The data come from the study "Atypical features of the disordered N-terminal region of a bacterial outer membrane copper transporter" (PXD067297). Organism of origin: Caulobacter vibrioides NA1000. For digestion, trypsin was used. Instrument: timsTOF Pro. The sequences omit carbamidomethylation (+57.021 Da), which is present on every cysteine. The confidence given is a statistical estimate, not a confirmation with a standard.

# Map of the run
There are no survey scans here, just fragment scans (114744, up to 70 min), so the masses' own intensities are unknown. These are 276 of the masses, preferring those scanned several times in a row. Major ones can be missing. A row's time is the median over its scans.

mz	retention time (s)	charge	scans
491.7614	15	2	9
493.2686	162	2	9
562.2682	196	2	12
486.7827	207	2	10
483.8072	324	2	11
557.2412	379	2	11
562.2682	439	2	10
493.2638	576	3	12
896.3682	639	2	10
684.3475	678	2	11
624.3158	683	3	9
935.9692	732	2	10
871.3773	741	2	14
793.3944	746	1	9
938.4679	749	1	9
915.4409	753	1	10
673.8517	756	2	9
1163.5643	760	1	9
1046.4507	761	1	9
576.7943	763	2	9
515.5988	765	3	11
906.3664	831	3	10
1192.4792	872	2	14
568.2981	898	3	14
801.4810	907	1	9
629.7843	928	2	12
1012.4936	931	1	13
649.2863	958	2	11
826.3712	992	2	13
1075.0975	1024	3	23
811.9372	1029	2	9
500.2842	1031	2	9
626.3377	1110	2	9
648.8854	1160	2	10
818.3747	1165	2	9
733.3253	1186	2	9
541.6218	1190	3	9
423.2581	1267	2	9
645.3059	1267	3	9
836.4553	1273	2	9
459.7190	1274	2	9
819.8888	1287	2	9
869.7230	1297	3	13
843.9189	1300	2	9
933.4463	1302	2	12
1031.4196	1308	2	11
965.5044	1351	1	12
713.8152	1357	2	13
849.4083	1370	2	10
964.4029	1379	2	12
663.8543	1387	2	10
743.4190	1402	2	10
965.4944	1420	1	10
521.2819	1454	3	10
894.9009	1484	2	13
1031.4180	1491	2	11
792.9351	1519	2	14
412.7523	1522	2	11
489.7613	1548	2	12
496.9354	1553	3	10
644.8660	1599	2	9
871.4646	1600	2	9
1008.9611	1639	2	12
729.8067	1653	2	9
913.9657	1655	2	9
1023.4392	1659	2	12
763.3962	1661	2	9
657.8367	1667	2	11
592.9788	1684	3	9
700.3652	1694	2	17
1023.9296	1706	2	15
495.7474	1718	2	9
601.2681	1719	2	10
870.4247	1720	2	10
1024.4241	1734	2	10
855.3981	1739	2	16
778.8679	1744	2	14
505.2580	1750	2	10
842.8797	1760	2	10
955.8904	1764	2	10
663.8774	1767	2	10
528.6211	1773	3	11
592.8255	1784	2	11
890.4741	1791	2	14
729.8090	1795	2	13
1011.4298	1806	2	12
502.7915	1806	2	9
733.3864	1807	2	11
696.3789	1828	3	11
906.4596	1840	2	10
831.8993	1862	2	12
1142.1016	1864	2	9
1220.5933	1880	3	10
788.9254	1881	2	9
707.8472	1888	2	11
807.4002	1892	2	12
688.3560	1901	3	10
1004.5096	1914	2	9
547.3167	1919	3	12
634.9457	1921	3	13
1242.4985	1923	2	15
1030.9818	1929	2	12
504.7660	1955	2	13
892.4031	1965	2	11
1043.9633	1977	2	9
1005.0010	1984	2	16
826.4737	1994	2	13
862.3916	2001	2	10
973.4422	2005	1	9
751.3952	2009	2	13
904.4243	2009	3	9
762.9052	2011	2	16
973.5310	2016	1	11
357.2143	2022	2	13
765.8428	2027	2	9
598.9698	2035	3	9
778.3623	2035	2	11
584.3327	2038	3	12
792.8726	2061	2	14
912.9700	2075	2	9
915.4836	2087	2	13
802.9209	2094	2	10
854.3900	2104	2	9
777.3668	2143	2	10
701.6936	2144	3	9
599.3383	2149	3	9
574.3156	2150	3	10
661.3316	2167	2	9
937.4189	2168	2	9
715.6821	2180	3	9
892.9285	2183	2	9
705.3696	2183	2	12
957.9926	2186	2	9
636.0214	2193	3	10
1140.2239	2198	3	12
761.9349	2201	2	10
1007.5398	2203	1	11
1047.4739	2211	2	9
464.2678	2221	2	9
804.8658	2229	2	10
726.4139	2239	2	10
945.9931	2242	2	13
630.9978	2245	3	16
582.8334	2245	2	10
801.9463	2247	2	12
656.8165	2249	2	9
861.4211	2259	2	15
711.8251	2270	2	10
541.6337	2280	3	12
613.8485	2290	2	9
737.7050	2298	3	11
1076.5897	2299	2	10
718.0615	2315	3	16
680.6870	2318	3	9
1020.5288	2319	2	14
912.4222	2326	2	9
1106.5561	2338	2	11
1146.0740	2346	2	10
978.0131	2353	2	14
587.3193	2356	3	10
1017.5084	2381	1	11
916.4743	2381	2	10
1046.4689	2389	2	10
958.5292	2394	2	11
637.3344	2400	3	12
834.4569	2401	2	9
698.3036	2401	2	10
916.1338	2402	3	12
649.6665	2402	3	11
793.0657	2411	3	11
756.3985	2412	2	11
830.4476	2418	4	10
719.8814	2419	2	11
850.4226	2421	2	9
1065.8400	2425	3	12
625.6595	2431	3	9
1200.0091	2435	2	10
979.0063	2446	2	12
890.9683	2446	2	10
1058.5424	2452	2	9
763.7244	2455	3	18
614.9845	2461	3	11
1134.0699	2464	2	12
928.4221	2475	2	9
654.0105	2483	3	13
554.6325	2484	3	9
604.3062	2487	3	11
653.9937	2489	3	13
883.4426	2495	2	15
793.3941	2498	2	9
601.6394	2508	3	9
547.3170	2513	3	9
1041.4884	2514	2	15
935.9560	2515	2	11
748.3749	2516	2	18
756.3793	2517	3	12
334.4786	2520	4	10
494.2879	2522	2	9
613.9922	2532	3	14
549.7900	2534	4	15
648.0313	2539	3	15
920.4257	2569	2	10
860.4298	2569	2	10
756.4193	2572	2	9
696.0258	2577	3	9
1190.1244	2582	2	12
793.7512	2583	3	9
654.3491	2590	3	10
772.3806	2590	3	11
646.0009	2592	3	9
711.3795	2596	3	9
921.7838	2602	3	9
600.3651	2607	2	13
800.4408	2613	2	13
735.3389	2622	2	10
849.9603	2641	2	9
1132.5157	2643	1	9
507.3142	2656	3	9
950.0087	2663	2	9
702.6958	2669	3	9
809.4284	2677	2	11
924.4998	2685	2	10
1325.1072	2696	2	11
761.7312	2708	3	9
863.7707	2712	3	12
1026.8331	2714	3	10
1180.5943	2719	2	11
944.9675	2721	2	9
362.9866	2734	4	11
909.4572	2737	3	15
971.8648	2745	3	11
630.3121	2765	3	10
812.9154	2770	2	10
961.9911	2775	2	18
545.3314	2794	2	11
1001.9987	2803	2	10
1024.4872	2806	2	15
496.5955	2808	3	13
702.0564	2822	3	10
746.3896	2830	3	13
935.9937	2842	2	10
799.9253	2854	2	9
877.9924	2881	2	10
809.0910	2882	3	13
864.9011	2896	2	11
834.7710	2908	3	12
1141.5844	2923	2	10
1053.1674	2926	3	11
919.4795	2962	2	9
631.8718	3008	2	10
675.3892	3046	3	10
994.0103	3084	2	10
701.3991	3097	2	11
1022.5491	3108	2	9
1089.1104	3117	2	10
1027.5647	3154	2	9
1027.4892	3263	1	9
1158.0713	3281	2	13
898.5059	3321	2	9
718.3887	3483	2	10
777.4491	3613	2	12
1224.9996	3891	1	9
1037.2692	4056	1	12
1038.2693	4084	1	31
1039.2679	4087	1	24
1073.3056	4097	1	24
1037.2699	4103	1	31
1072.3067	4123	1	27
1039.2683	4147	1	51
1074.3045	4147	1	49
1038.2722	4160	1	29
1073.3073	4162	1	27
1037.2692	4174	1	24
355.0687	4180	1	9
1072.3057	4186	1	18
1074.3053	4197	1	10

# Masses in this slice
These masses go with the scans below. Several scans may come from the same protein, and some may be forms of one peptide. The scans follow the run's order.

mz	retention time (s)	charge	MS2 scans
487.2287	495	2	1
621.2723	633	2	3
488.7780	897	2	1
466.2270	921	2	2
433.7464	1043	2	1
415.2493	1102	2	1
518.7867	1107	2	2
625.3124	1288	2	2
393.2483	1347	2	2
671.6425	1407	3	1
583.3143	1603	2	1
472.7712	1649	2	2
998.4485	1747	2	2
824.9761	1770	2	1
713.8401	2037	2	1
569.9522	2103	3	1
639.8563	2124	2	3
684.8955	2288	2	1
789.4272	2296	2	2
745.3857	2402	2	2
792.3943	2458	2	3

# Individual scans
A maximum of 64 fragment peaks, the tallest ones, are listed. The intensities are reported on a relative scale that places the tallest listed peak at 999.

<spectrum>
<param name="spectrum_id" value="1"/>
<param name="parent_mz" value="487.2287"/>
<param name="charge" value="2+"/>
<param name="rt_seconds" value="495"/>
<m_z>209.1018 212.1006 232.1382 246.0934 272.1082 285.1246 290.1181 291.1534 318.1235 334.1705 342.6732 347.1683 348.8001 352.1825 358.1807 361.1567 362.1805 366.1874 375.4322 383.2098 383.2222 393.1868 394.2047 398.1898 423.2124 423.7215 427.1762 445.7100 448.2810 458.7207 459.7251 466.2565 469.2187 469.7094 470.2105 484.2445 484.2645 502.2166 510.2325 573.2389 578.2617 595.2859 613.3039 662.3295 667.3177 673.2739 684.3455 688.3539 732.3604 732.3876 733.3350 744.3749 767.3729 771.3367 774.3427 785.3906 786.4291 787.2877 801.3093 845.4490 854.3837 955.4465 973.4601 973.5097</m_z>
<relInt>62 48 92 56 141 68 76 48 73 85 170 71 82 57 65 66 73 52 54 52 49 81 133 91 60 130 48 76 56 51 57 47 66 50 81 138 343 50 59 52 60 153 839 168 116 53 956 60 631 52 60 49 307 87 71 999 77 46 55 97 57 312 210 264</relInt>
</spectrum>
Ion assignments: y3 +HAR at 383.21, y4 +T at 484.26, y5 +E at 613.30, y6 +A at 684.35, y6²⁺ at 342.67, y7 +T at 785.39, y8²⁺ +M at 458.72, b3 +GMT at 290.12, b4 +A at 361.16, y3-NH3 at 366.19, y4-H2O at 466.26, y5-H2O at 595.29, y6-NH3 at 667.32, y7-H2O at 767.37, b3-H2O at 272.11, b6-H2O at 573.24, precursor at 973.46
Best candidate: GMTAETHAR, very strong, 99%

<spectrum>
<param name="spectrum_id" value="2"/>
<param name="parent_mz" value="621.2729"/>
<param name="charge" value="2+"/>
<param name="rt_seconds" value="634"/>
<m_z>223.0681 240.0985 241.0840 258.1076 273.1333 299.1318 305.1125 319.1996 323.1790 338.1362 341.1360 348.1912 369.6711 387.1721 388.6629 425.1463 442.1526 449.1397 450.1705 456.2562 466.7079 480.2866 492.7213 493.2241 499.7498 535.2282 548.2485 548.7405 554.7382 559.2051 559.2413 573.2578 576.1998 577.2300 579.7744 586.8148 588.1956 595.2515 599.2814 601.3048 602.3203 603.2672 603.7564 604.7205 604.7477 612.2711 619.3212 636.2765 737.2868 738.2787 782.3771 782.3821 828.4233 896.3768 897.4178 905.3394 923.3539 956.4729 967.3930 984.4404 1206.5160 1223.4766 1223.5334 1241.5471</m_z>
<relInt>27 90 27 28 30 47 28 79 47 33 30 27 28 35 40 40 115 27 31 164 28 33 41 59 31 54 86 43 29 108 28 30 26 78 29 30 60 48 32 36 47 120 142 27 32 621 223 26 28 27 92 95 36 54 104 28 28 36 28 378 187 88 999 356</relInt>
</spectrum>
Ion assignments: y3 +ATK at 319.20, y4 +H at 456.26, y5 +Y at 619.32, y6 +Y at 782.38, y7 +D at 897.42, y8 +S at 984.44, y8²⁺ at 492.72, b2 +EQ at 258.11, b7 at 923.35, y5-H2O at 601.30, y9-NH3²⁺ at 548.25, b2-H2O at 240.10, b2-NH3 at 241.08, b4-H2O at 442.15, b7-H2O at 905.34, precursor-H2O²⁺ at 612.27, precursor at 1241.55, YYHA internal at 535.23
Best candidate: EQSDYYHATK, very strong, 99%

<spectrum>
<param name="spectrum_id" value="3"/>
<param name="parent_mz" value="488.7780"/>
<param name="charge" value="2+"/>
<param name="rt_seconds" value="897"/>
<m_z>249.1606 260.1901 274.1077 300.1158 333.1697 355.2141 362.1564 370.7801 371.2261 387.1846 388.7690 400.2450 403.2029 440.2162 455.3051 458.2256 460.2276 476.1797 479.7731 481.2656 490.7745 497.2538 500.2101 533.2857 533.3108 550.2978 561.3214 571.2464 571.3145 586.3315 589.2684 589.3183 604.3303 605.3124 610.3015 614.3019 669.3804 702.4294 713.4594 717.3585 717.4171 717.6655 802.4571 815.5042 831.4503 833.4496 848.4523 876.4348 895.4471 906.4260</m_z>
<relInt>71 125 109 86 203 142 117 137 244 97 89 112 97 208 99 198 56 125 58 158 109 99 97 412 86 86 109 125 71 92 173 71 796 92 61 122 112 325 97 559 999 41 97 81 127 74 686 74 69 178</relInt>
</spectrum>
Ion assignments: y5 at 533.29, y6 +A at 604.33, y7 +I at 717.42, y8 +M at 848.45, b7 at 717.36, y3-H2O at 371.23, b3-H2O at 355.21, precursor-H2O²⁺ at 479.77, SGEI internal at 387.18, MIAS internal at 403.20
Best candidate: KMIASGEIK, very strong, 99%

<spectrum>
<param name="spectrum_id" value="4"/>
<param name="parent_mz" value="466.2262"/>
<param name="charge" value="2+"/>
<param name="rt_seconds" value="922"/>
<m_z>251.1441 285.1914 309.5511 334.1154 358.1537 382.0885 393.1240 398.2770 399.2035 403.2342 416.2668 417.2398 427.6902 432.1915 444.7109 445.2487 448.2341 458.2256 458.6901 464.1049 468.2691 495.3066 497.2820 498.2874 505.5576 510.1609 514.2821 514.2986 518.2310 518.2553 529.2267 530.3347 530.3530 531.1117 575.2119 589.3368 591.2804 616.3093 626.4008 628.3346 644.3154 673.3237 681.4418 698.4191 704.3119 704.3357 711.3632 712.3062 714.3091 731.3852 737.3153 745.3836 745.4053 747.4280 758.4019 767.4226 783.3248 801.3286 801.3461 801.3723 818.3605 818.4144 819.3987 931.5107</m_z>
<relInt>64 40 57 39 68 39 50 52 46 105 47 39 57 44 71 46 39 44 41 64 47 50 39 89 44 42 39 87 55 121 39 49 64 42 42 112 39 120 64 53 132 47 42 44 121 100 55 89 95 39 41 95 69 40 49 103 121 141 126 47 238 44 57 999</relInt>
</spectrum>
Ion assignments: y3 +LDR at 403.23, y4 +D at 518.26, y6 +GE at 704.31, y7 +N at 818.36, b5 at 529.23, y7-NH3 at 801.33
Best candidate: LNGEDLDR, strong, 90%

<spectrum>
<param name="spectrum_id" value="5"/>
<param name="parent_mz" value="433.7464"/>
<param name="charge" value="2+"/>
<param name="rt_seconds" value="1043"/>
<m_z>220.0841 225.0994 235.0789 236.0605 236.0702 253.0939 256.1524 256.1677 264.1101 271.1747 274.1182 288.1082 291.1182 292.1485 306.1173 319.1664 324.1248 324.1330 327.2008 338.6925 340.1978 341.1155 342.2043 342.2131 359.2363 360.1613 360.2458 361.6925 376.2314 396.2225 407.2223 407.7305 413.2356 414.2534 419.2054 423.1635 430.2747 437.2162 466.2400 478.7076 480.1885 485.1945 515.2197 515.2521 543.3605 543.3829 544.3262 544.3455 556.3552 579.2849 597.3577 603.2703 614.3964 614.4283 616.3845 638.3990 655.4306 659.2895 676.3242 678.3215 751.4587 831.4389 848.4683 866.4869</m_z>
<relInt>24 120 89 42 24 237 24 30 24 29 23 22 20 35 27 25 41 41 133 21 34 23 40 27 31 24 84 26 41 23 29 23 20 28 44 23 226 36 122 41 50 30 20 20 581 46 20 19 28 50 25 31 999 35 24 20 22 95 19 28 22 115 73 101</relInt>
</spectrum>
Ion assignments: y3 +AIR at 359.24, y4 +A at 430.27, y5 +L at 543.36, y6 +A at 614.40, y7 +H at 751.46, y7²⁺ at 376.23, b2 +DH at 253.09, b3 +A at 324.13, b4 +L at 437.22, b6 +AA at 579.28, y2-NH3 at 271.17, y3-NH3 at 342.21, b2-H2O at 235.08, b3-H2O at 306.12, b4-H2O at 419.21, a2 at 225.10, precursor at 866.49, ALAA internal at 327.20
Best candidate: DHALAAIR, very strong, 99%

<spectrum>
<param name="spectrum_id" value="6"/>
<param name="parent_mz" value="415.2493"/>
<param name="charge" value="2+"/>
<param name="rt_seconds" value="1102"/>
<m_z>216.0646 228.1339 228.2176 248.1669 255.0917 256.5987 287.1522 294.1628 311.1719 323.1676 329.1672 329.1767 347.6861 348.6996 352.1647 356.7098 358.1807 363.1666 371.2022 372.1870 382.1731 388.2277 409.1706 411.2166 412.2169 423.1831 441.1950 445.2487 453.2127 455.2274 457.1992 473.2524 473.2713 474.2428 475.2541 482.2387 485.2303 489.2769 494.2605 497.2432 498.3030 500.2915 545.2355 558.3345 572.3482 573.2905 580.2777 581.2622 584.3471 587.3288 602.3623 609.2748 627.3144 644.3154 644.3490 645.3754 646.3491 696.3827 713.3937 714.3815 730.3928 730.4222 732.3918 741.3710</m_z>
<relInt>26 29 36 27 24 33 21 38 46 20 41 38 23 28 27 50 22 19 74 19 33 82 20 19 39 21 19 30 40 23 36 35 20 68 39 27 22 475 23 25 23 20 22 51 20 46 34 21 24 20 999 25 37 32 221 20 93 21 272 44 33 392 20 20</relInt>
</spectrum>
Ion assignments: y3 +NVR at 388.23, y4 +T at 489.28, y5 +L at 602.36, y6 +Q at 730.42, b2 +VQ at 228.13, y3-NH3 at 371.20, y5-H2O at 584.35, y6-NH3 at 713.39, y6-H2O²⁺ at 356.71
Best candidate: VQLTNVR, strong, 95%

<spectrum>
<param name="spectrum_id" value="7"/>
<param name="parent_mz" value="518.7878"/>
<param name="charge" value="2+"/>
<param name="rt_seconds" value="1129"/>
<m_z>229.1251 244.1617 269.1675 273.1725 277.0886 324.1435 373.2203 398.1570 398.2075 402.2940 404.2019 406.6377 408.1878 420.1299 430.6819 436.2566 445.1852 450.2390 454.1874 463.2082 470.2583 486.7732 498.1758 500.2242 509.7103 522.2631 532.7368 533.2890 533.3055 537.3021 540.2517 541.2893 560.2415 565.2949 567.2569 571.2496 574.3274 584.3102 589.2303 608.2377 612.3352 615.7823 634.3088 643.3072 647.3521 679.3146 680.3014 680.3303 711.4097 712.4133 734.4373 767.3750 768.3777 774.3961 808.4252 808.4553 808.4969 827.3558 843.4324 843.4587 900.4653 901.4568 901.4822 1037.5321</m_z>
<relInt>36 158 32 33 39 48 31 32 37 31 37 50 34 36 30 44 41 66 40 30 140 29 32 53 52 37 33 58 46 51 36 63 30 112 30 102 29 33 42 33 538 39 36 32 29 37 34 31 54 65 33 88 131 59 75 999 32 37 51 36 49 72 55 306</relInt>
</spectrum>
Ion assignments: y2 +PK at 244.16, y4 +PE at 470.26, y5 +A at 541.29, y6 +A at 612.34, y7 +V at 711.41, y8 +P at 808.46, PVAAP internal at 436.26, PVAAPE internal at 565.29
Best candidate: VEPVAAPEPK, very strong, 99%

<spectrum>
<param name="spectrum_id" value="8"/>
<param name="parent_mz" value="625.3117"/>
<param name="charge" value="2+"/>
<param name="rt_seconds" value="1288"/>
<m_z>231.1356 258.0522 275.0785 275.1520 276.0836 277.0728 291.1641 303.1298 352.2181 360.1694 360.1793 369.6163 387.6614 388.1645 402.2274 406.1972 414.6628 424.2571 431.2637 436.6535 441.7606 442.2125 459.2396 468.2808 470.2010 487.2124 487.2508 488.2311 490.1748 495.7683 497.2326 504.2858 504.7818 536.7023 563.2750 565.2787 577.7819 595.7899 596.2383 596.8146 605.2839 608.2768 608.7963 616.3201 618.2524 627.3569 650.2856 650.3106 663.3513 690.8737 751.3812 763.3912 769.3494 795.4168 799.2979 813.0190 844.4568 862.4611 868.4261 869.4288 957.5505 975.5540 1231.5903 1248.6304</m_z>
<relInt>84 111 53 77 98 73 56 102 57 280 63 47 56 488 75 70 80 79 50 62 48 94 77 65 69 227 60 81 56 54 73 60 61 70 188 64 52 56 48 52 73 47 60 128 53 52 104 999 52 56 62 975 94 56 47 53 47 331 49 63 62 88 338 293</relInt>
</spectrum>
Ion assignments: y3 +SGK at 291.16, y7 at 563.28, y8 +S at 650.31, y9 +I at 763.39, y10 +V at 862.46, y11 +L at 975.55, b2 +CN at 275.08, b3 +L at 388.16, y10-H2O at 844.46, y11-H2O at 957.55, b2-NH3 at 258.05, b4-NH3 at 470.20, a3 at 360.17, SGGT internal at 303.13
Best candidate: CNLVISGGTGSGK, weak, 50%; alternatively CNIVISGGTGSGK, weak, 50%

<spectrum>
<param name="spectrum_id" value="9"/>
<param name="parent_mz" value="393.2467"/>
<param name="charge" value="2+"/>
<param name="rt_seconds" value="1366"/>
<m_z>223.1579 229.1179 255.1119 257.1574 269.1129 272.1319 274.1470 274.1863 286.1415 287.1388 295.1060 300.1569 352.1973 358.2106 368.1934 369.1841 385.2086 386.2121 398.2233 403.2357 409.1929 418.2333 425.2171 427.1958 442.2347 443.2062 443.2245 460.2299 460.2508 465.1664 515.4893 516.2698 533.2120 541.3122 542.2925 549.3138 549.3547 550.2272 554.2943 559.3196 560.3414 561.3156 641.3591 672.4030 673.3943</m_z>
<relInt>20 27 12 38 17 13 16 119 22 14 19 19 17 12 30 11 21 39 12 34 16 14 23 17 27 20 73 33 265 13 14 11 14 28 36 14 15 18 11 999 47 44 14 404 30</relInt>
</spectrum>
Ion assignments: y2 +VR at 274.19, y4 +GE at 460.25, y5 +V at 559.32, y6 +I at 672.40, y2-NH3 at 257.16, y4-NH3 at 443.22, y5-H2O at 541.31, y5-NH3 at 542.29, EV internal at 229.12, VGE internal at 286.14, VGEV internal at 385.21
Best candidate: IIVGEVR, very strong, 99%

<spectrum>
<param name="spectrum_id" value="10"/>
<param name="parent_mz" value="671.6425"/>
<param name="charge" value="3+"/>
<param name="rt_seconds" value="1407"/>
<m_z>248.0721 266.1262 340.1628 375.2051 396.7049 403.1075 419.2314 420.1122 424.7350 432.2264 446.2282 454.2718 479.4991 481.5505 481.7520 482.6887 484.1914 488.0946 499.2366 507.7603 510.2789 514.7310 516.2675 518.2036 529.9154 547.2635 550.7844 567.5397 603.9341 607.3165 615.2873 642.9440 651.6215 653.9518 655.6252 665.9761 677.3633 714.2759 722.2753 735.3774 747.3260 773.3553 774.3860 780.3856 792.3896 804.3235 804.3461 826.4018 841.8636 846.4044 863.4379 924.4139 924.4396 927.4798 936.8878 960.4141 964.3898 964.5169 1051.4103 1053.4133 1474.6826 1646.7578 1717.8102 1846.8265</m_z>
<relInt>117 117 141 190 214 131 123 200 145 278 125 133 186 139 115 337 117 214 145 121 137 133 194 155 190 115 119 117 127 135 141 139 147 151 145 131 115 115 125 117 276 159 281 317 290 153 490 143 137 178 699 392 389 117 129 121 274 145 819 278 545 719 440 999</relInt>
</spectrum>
Ion assignments: y3 +AER at 375.21, y4 +G at 432.23, y7 +DAE at 747.33, y8 +G at 804.35, y9 +C at 964.39, y9²⁺ at 482.69, y10 +S at 1051.41, b2 +QH at 266.13, b6 at 677.36, b7 +D at 792.39, b7²⁺ at 396.70, b8 +A at 863.44, b9²⁺ +V at 481.75, b5-NH3 at 547.26, b7-H2O at 774.39, b8-NH3 at 846.40, b10-H2O²⁺ at 516.27, precursor-NH3³⁺ at 665.98
Best candidate: QHQAVLDAVSCGDAEGAER, very strong, 99%

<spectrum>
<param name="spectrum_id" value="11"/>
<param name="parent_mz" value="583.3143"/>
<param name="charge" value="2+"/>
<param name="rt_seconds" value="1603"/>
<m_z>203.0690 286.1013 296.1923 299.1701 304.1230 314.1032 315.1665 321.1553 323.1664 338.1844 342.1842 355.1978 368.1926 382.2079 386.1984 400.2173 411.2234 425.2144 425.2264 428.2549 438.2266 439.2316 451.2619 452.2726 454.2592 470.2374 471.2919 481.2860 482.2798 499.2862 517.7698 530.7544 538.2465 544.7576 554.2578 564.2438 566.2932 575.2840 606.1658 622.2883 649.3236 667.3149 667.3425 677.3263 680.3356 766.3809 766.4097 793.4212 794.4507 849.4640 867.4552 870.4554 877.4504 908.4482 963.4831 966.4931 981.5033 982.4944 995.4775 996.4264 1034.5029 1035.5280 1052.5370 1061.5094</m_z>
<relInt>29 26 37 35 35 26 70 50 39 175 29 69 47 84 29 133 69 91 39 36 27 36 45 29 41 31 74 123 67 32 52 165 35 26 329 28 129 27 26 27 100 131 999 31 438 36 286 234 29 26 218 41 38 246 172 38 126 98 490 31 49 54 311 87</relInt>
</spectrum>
Ion assignments: y2 +YR at 338.18, y3 +S at 425.21, y4 +E at 554.26, y5 +I at 667.34, y6 +V at 766.41, y7 +T at 867.46, y8 +N at 981.50, y9 +A at 1052.54, b3 +LAN at 299.17, b4 +T at 400.22, b5 +V at 499.29, y2-NH3 at 321.16, y5-H2O at 649.32, y7-H2O²⁺ at 425.23, y8-H2O at 963.48, y9-H2O²⁺ at 517.77, b4-H2O at 382.21, a5 at 471.29, NTV internal at 315.17
Best candidate: LANTVIESYR, very strong, 99%

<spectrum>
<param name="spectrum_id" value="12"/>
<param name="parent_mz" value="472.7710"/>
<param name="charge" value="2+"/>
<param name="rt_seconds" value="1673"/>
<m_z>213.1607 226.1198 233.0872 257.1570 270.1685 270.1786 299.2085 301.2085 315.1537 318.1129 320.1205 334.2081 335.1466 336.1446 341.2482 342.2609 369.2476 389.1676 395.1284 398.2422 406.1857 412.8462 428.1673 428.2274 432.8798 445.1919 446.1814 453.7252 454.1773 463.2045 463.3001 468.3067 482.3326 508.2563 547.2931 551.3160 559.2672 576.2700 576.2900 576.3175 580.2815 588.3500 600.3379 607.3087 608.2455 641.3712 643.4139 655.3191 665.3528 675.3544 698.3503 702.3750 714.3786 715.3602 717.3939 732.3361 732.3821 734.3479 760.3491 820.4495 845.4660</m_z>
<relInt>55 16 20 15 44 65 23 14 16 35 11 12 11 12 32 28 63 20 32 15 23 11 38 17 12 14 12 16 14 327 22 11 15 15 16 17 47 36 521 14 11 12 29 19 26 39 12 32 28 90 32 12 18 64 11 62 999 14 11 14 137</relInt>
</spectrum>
Ion assignments: y2 +CR at 335.15, y3 +A at 406.19, y4 +G at 463.20, y5 +I at 576.29, y6 +V at 675.35, y7 +G at 732.38, y8 +L at 845.47, b2 +VL at 213.16, b3 +G at 270.18, b4 +V at 369.25, b5 +I at 482.33, y3-NH3 at 389.17, y4-NH3 at 446.18, y5-NH3 at 559.27, y7-NH3 at 715.36
Best candidate: VLGVIGACR, very strong, 99%

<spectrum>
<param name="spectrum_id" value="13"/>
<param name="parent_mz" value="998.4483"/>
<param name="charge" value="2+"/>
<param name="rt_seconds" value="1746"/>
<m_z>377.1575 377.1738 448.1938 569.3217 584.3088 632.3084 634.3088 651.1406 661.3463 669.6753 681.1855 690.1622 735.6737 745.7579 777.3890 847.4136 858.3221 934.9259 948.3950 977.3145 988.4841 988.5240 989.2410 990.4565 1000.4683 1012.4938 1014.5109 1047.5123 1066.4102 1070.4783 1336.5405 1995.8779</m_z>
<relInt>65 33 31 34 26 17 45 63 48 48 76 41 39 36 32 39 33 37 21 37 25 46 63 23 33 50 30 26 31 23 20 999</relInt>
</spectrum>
Ion assignments: y6 at 632.31, y13 at 1336.54, b3 +(-17.03)-QHQ at 377.16, b4 +A at 448.19, b10-H2O at 1014.51, precursor at 1995.88
Best candidate: (-17.03)-QHQAVLDAVSCGDAEGAER, weak, 60%; alternatively other, weak, 40%

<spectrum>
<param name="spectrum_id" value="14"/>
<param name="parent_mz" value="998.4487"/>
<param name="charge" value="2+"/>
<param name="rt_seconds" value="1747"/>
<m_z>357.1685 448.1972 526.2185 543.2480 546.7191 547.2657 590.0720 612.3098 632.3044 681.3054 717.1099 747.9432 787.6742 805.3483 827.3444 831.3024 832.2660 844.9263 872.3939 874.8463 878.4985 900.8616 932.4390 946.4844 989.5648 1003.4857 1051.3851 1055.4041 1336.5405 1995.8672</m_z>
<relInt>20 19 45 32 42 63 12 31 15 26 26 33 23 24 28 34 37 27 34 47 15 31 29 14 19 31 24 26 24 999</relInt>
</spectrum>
Ion assignments: y6 at 632.30, y10²⁺ at 526.22, b4 at 448.20, b5 +V at 547.27
Best candidate: (-17.03)-QHQAVLDAVSCGDAEGAER, strong, 90%

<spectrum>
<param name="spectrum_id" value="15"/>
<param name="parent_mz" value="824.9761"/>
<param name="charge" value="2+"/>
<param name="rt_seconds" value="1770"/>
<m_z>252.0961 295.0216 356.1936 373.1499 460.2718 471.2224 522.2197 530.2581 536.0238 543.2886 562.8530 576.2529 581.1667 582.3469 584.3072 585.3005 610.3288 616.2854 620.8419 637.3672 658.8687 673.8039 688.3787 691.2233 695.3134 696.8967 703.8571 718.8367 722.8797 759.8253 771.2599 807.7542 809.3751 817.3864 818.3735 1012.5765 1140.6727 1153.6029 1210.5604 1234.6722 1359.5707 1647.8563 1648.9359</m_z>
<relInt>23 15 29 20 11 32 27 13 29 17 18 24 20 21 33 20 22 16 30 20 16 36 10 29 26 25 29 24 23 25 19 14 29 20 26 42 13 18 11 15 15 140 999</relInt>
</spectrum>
Ion assignments: y9 at 1012.58, y10 +K at 1140.67, b7 at 637.37, precursor at 1648.94
Best candidate: VSGPAPKPTVGLEQLR, weak, 60%; alternatively other, weak, 40%

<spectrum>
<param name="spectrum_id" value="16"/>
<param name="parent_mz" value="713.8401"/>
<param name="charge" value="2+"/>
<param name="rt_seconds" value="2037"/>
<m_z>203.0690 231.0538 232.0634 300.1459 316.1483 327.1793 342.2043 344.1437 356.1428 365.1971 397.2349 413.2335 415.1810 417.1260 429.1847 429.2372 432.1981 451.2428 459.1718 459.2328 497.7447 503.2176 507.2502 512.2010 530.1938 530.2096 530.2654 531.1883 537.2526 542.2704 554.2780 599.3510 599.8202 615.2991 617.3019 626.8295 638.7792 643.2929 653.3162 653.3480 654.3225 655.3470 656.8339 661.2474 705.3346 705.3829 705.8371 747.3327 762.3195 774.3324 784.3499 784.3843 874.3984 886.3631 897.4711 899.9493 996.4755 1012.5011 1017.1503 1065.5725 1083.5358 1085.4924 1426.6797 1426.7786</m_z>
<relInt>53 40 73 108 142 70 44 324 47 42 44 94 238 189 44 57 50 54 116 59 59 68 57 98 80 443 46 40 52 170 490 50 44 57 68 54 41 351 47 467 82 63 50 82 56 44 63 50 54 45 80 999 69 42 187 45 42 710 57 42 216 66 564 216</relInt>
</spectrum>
Ion assignments: y5 at 554.28, y6 +V at 653.35, y6²⁺ at 327.18, y7 +M at 784.38, y8 +I at 897.47, y9 +D at 1012.50, y10 +A at 1083.54, y10²⁺ at 542.27, b3 +DDI at 344.14, b4 +A at 415.18, b5 +D at 530.21, b6 +I at 643.29, b7 +M at 774.33, y5-NH3 at 537.25, y9-H2O²⁺ at 497.74, b5-H2O at 512.20, a2 at 203.07, a3 at 316.15, a6 at 615.30, precursor-NH3²⁺ at 705.33, precursor at 1426.68, precursor-NH3²⁺ iso1 at 705.84
Best candidate: DDIADIMVNGAHR, very strong, 99%

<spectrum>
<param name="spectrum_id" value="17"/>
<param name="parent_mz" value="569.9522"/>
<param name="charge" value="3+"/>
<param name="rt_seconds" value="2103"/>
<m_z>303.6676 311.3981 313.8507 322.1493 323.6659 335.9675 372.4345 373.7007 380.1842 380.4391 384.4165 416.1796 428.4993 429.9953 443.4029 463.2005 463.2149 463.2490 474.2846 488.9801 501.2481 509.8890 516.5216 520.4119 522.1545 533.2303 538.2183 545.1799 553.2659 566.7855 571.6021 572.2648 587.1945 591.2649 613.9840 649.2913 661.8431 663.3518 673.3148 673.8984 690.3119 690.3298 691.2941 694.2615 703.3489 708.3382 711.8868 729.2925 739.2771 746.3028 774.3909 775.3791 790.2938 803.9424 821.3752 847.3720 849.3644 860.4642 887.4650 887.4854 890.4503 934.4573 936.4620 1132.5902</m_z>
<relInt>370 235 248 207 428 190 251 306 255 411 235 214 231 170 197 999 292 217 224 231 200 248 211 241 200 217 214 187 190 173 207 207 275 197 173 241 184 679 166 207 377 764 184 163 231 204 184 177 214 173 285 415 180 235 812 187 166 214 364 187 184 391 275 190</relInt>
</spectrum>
Ion assignments: y3 +CQR at 463.21, y5 +NI at 690.33, y6 +M at 821.38, y7 +L at 934.46, b5²⁺ at 323.67, b6 +Q at 774.39, b7 +L at 887.47, b9²⁺ +MN at 566.79, b11²⁺ +IC at 703.35, y5-NH3 at 673.31, b8-NH3²⁺ at 501.25
Best candidate: FRDNLQLMNICQR, very strong, 99%

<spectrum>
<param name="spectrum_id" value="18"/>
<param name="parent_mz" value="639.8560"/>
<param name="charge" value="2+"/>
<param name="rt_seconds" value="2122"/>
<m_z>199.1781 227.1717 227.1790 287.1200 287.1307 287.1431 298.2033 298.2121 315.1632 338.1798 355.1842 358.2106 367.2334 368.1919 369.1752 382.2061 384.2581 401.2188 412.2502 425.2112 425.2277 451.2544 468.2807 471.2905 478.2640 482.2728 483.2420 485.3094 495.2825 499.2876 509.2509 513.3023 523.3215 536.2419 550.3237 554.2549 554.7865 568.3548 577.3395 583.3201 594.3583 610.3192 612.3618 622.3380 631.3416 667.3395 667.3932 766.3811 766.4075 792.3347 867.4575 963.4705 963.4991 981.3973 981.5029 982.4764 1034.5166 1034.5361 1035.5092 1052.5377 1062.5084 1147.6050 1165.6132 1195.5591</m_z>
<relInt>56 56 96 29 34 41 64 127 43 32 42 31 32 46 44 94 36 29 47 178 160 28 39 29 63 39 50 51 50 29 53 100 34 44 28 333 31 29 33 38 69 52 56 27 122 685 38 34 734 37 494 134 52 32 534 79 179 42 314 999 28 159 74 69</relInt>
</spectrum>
Relative to scan 11, the neutral mass is about 113.08 Da heavier. Recurring here: scan 11's y2, y3, y4, y5, y6, y7, y8 and y9. Moved by the same mass: that scan's b3 to 412.25 (b4 here), b4 to 513.30 (b5 here), b5 to 612.36 (b6 here).
Ion assignments: y2 +YR at 338.18, y3 +S at 425.21, y4 +E at 554.25, y5 +I at 667.34, y6 +V at 766.41, y7 +T at 867.46, y8 +N at 981.50, y9 +A at 1052.54, y10 +L at 1165.61, y10²⁺ at 583.32, b2 +LL at 227.18, b3 +A at 298.21, b4 +N at 412.25, b5 +T at 513.30, b6 +V at 612.36, y4-H2O at 536.24, y7-H2O²⁺ at 425.23, y8-H2O at 963.50, y9-H2O at 1034.54, y9-NH3 at 1035.51, y10-H2O at 1147.61, b6-H2O at 594.36, a2 at 199.18, a4 at 384.26, a5 at 485.31, precursor-NH3²⁺ at 631.34, NTV internal at 315.16
Best candidate: LLANTVIESYR, very strong, 99%

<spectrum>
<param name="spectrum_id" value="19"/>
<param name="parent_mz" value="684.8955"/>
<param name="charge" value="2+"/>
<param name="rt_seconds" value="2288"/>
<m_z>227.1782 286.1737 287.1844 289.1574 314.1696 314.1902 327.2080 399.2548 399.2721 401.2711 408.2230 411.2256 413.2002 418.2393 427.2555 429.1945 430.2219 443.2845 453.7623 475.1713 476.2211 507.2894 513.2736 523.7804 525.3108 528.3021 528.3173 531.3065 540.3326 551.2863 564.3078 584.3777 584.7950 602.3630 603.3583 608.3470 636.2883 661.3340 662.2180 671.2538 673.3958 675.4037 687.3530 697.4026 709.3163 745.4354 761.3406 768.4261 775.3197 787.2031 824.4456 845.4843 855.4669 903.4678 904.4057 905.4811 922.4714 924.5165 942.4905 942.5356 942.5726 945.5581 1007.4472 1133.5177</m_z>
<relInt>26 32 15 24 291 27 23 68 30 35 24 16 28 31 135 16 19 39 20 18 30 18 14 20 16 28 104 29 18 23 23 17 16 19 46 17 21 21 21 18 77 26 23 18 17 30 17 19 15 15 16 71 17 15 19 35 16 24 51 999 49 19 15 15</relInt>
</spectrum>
Ion assignments: y4 at 418.24, y6 +AL at 602.36, y7 +A at 673.40, y9 +TA at 845.48, y10 +P at 942.54, y11²⁺ +I at 528.32, b3 +IAE at 314.17, b4 +I at 427.26, y10-H2O at 924.52, a3 at 286.17, AEIP internal at 411.23
Best candidate: IAEIPTAAALGVSR, strong, 90%

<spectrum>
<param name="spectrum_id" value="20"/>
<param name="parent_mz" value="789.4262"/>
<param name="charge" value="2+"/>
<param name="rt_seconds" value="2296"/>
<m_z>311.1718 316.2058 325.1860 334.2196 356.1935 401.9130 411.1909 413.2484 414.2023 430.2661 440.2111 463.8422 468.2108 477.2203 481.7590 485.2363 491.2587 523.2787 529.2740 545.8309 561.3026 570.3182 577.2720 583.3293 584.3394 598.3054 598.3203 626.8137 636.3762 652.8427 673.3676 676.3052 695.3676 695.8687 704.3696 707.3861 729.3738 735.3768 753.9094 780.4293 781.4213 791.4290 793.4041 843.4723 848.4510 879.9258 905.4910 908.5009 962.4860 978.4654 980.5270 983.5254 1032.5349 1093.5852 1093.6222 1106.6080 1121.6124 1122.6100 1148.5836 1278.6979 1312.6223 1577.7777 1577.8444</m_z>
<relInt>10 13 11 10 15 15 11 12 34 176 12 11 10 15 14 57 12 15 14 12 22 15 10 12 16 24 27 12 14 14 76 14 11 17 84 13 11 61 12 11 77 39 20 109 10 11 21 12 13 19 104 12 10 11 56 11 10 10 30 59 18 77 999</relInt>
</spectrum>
Ion assignments: y4 at 430.27, y6 +GW at 673.37, y8 +GL at 843.47, y9 +H at 980.53, y10 +L at 1093.62, y12 +NA at 1278.70, y13²⁺ +E at 704.37, y14²⁺ +V at 753.91, b4 at 414.20, b5 +A at 485.24, b6 +L at 598.32, b7 +H at 735.38, b9 +GL at 905.49, b10²⁺ +G at 481.76, b11 +W at 1148.58, y13-H2O²⁺ at 695.37, y13-NH3²⁺ at 695.87, b5-NH3 at 468.21, a7 at 707.39, precursor-H2O²⁺ at 780.43, precursor at 1577.84
Best candidate: AVENALHGLGWPSVK, very strong, 99%

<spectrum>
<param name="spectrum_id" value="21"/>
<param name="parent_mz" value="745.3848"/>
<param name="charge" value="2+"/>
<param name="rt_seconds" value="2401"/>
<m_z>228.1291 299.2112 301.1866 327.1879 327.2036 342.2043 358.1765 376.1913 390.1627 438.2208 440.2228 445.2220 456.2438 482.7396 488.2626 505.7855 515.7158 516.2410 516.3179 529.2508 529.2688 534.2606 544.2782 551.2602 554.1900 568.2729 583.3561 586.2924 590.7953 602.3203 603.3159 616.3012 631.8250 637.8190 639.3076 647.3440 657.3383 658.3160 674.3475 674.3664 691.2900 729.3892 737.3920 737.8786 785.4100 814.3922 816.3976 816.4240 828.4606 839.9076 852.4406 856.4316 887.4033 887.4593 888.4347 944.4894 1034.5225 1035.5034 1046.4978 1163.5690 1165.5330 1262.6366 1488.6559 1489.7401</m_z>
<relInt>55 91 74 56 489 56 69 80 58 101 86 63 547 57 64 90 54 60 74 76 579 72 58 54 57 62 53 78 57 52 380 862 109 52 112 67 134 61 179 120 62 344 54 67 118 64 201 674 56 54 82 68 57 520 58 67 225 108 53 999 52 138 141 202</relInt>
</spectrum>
Ion assignments: y5 at 529.27, y6 +S at 616.30, y7 +I at 729.39, y8 +S at 816.42, y9 +A at 887.46, y10 +F at 1034.52, y11 +E at 1163.57, y12 +V at 1262.64, y12²⁺ at 631.83, b3 +NLV at 327.20, b4 +E at 456.24, b5 +F at 603.32, b6 +A at 674.35, b5-NH3 at 586.29, b9-NH3 at 944.49, a3 at 299.21, LVE internal at 342.20
Best candidate: NLVEFASISPEGAR, very strong, 99%

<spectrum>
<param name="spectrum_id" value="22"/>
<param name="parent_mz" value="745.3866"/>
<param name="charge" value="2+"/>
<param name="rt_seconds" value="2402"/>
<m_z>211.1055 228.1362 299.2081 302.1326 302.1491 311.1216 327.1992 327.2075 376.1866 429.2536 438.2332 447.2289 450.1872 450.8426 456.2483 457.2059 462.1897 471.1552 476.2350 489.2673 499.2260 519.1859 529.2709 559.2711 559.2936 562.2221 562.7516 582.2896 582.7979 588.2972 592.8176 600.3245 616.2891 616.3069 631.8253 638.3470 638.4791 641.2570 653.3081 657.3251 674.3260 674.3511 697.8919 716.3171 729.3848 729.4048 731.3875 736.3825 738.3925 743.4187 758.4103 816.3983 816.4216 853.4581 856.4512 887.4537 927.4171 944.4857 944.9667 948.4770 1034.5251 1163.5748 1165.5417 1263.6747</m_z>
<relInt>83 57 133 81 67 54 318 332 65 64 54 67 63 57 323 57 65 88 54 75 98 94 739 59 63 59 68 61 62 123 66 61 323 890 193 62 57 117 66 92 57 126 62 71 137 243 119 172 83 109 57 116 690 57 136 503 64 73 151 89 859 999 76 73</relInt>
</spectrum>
Same precursor as scan 21 and at about the same time. Recurring here: that scan's y5, y6, y7, y8, y9, y10, y11 and y12²⁺.
Ion assignments: y5 at 529.27, y6 +S at 616.31, y7 +I at 729.38, y8 +S at 816.42, y9 +A at 887.45, y10 +F at 1034.53, y11 +E at 1163.57, y11²⁺ at 582.29, y12²⁺ +V at 631.83, b2 +NL at 228.14, b3 +V at 327.20, b4 +E at 456.25, b6 +FA at 674.35, b2-NH3 at 211.11, b4-H2O at 438.23, b6-NH3 at 657.33, b8-H2O at 856.45, b9-NH3 at 944.49, a3 at 299.21, precursor-H2O²⁺ at 736.38, VEF internal at 376.19, LVEF internal at 489.27
Best candidate: NLVEFASISPEGAR, very strong, 99%

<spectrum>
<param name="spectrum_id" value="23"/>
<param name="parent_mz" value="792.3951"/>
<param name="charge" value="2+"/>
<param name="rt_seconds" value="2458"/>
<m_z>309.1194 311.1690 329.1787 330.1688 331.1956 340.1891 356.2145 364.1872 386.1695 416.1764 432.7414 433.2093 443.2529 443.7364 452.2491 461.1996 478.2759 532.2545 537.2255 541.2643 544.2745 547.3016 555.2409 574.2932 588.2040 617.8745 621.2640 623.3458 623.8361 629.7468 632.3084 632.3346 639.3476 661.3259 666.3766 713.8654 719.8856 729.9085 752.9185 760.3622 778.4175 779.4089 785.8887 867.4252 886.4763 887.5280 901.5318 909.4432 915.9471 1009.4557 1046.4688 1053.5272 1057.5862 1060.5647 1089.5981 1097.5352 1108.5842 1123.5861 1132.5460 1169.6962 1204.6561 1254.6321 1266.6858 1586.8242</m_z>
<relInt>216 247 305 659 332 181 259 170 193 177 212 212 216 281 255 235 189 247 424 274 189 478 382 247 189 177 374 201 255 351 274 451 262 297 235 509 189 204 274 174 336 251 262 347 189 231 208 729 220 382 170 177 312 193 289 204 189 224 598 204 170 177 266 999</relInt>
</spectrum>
Ion assignments: y3 +PSK at 331.20, y8 at 778.42, y9 +M at 909.44, y11 +IT at 1123.59, y12 +M at 1254.63, b3 +IES at 330.17, b4 +M at 461.20, b5 +I at 574.29
Best candidate: IESMITMGGYGLPSK, strong, 90%

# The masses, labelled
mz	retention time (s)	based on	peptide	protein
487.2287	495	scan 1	GMTAETHAR	vanR
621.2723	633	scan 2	EQSDYYHATK	cpaF
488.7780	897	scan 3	KMIASGEIK	vanR
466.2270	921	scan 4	LNGEDLDR	vanR
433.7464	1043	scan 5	DHALAAIR	vanR
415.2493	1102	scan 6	VQLTNVR	cpaF
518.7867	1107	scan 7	VEPVAAPEPK	cpaF
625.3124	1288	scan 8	CNLVISGGTGSGK (I or L uncertain)	cpaF
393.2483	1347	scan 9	IIVGEVR	cpaF
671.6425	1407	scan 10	QHQAVLDAVSCGDAEGAER	vanR
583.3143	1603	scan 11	LANTVIESYR	purS
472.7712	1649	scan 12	VLGVIGACR	cpaF
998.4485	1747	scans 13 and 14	(-17.03)-QHQAVLDAVSCGDAEGAER	vanR
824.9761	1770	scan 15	VSGPAPKPTVGLEQLR (uncertain)	cpaF, if the peptide is right
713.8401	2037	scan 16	DDIADIMVNGAHR	cpaF
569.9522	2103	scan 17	FRDNLQLMNICQR	cpaF
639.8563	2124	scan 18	LLANTVIESYR	purS
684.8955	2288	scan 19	IAEIPTAAALGVSR	vanR
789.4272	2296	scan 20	AVENALHGLGWPSVK	purS
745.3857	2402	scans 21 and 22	NLVEFASISPEGAR	cpaF
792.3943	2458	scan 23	IESMITMGGYGLPSK	cpaF

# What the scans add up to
- Scans 1, 3, 4, 5, 10, 14 and 19: 6 peptides of Transcriptional regulator vanR (vanR, A0A0H3C9V9). These scans cover residues 18-26, 31-44, 100-108, 125-132, 191-209 and 213-220 of its 244 residues. Scan 13 may belong here too.
- Scans 2, 6, 7, 8, 9, 12, 16, 17, 21, 22 and 23: 10 peptides of Pilus assembly ATPase CpaF (cpaF, A0A0H3CDS2). These scans cover residues 33-42, 77-86, 158-170, 179-198, 252-287, 353-359 and 393-407 of its 501 residues. Scan 15 may belong here too.
- Scans 11, 18 and 20: 3 peptides of Phosphoribosylformylglycinamidine synthase subunit PurS (purS, A0A0H3CCH0). These scans cover residues 20-34 and 65-75 of its 79 residues.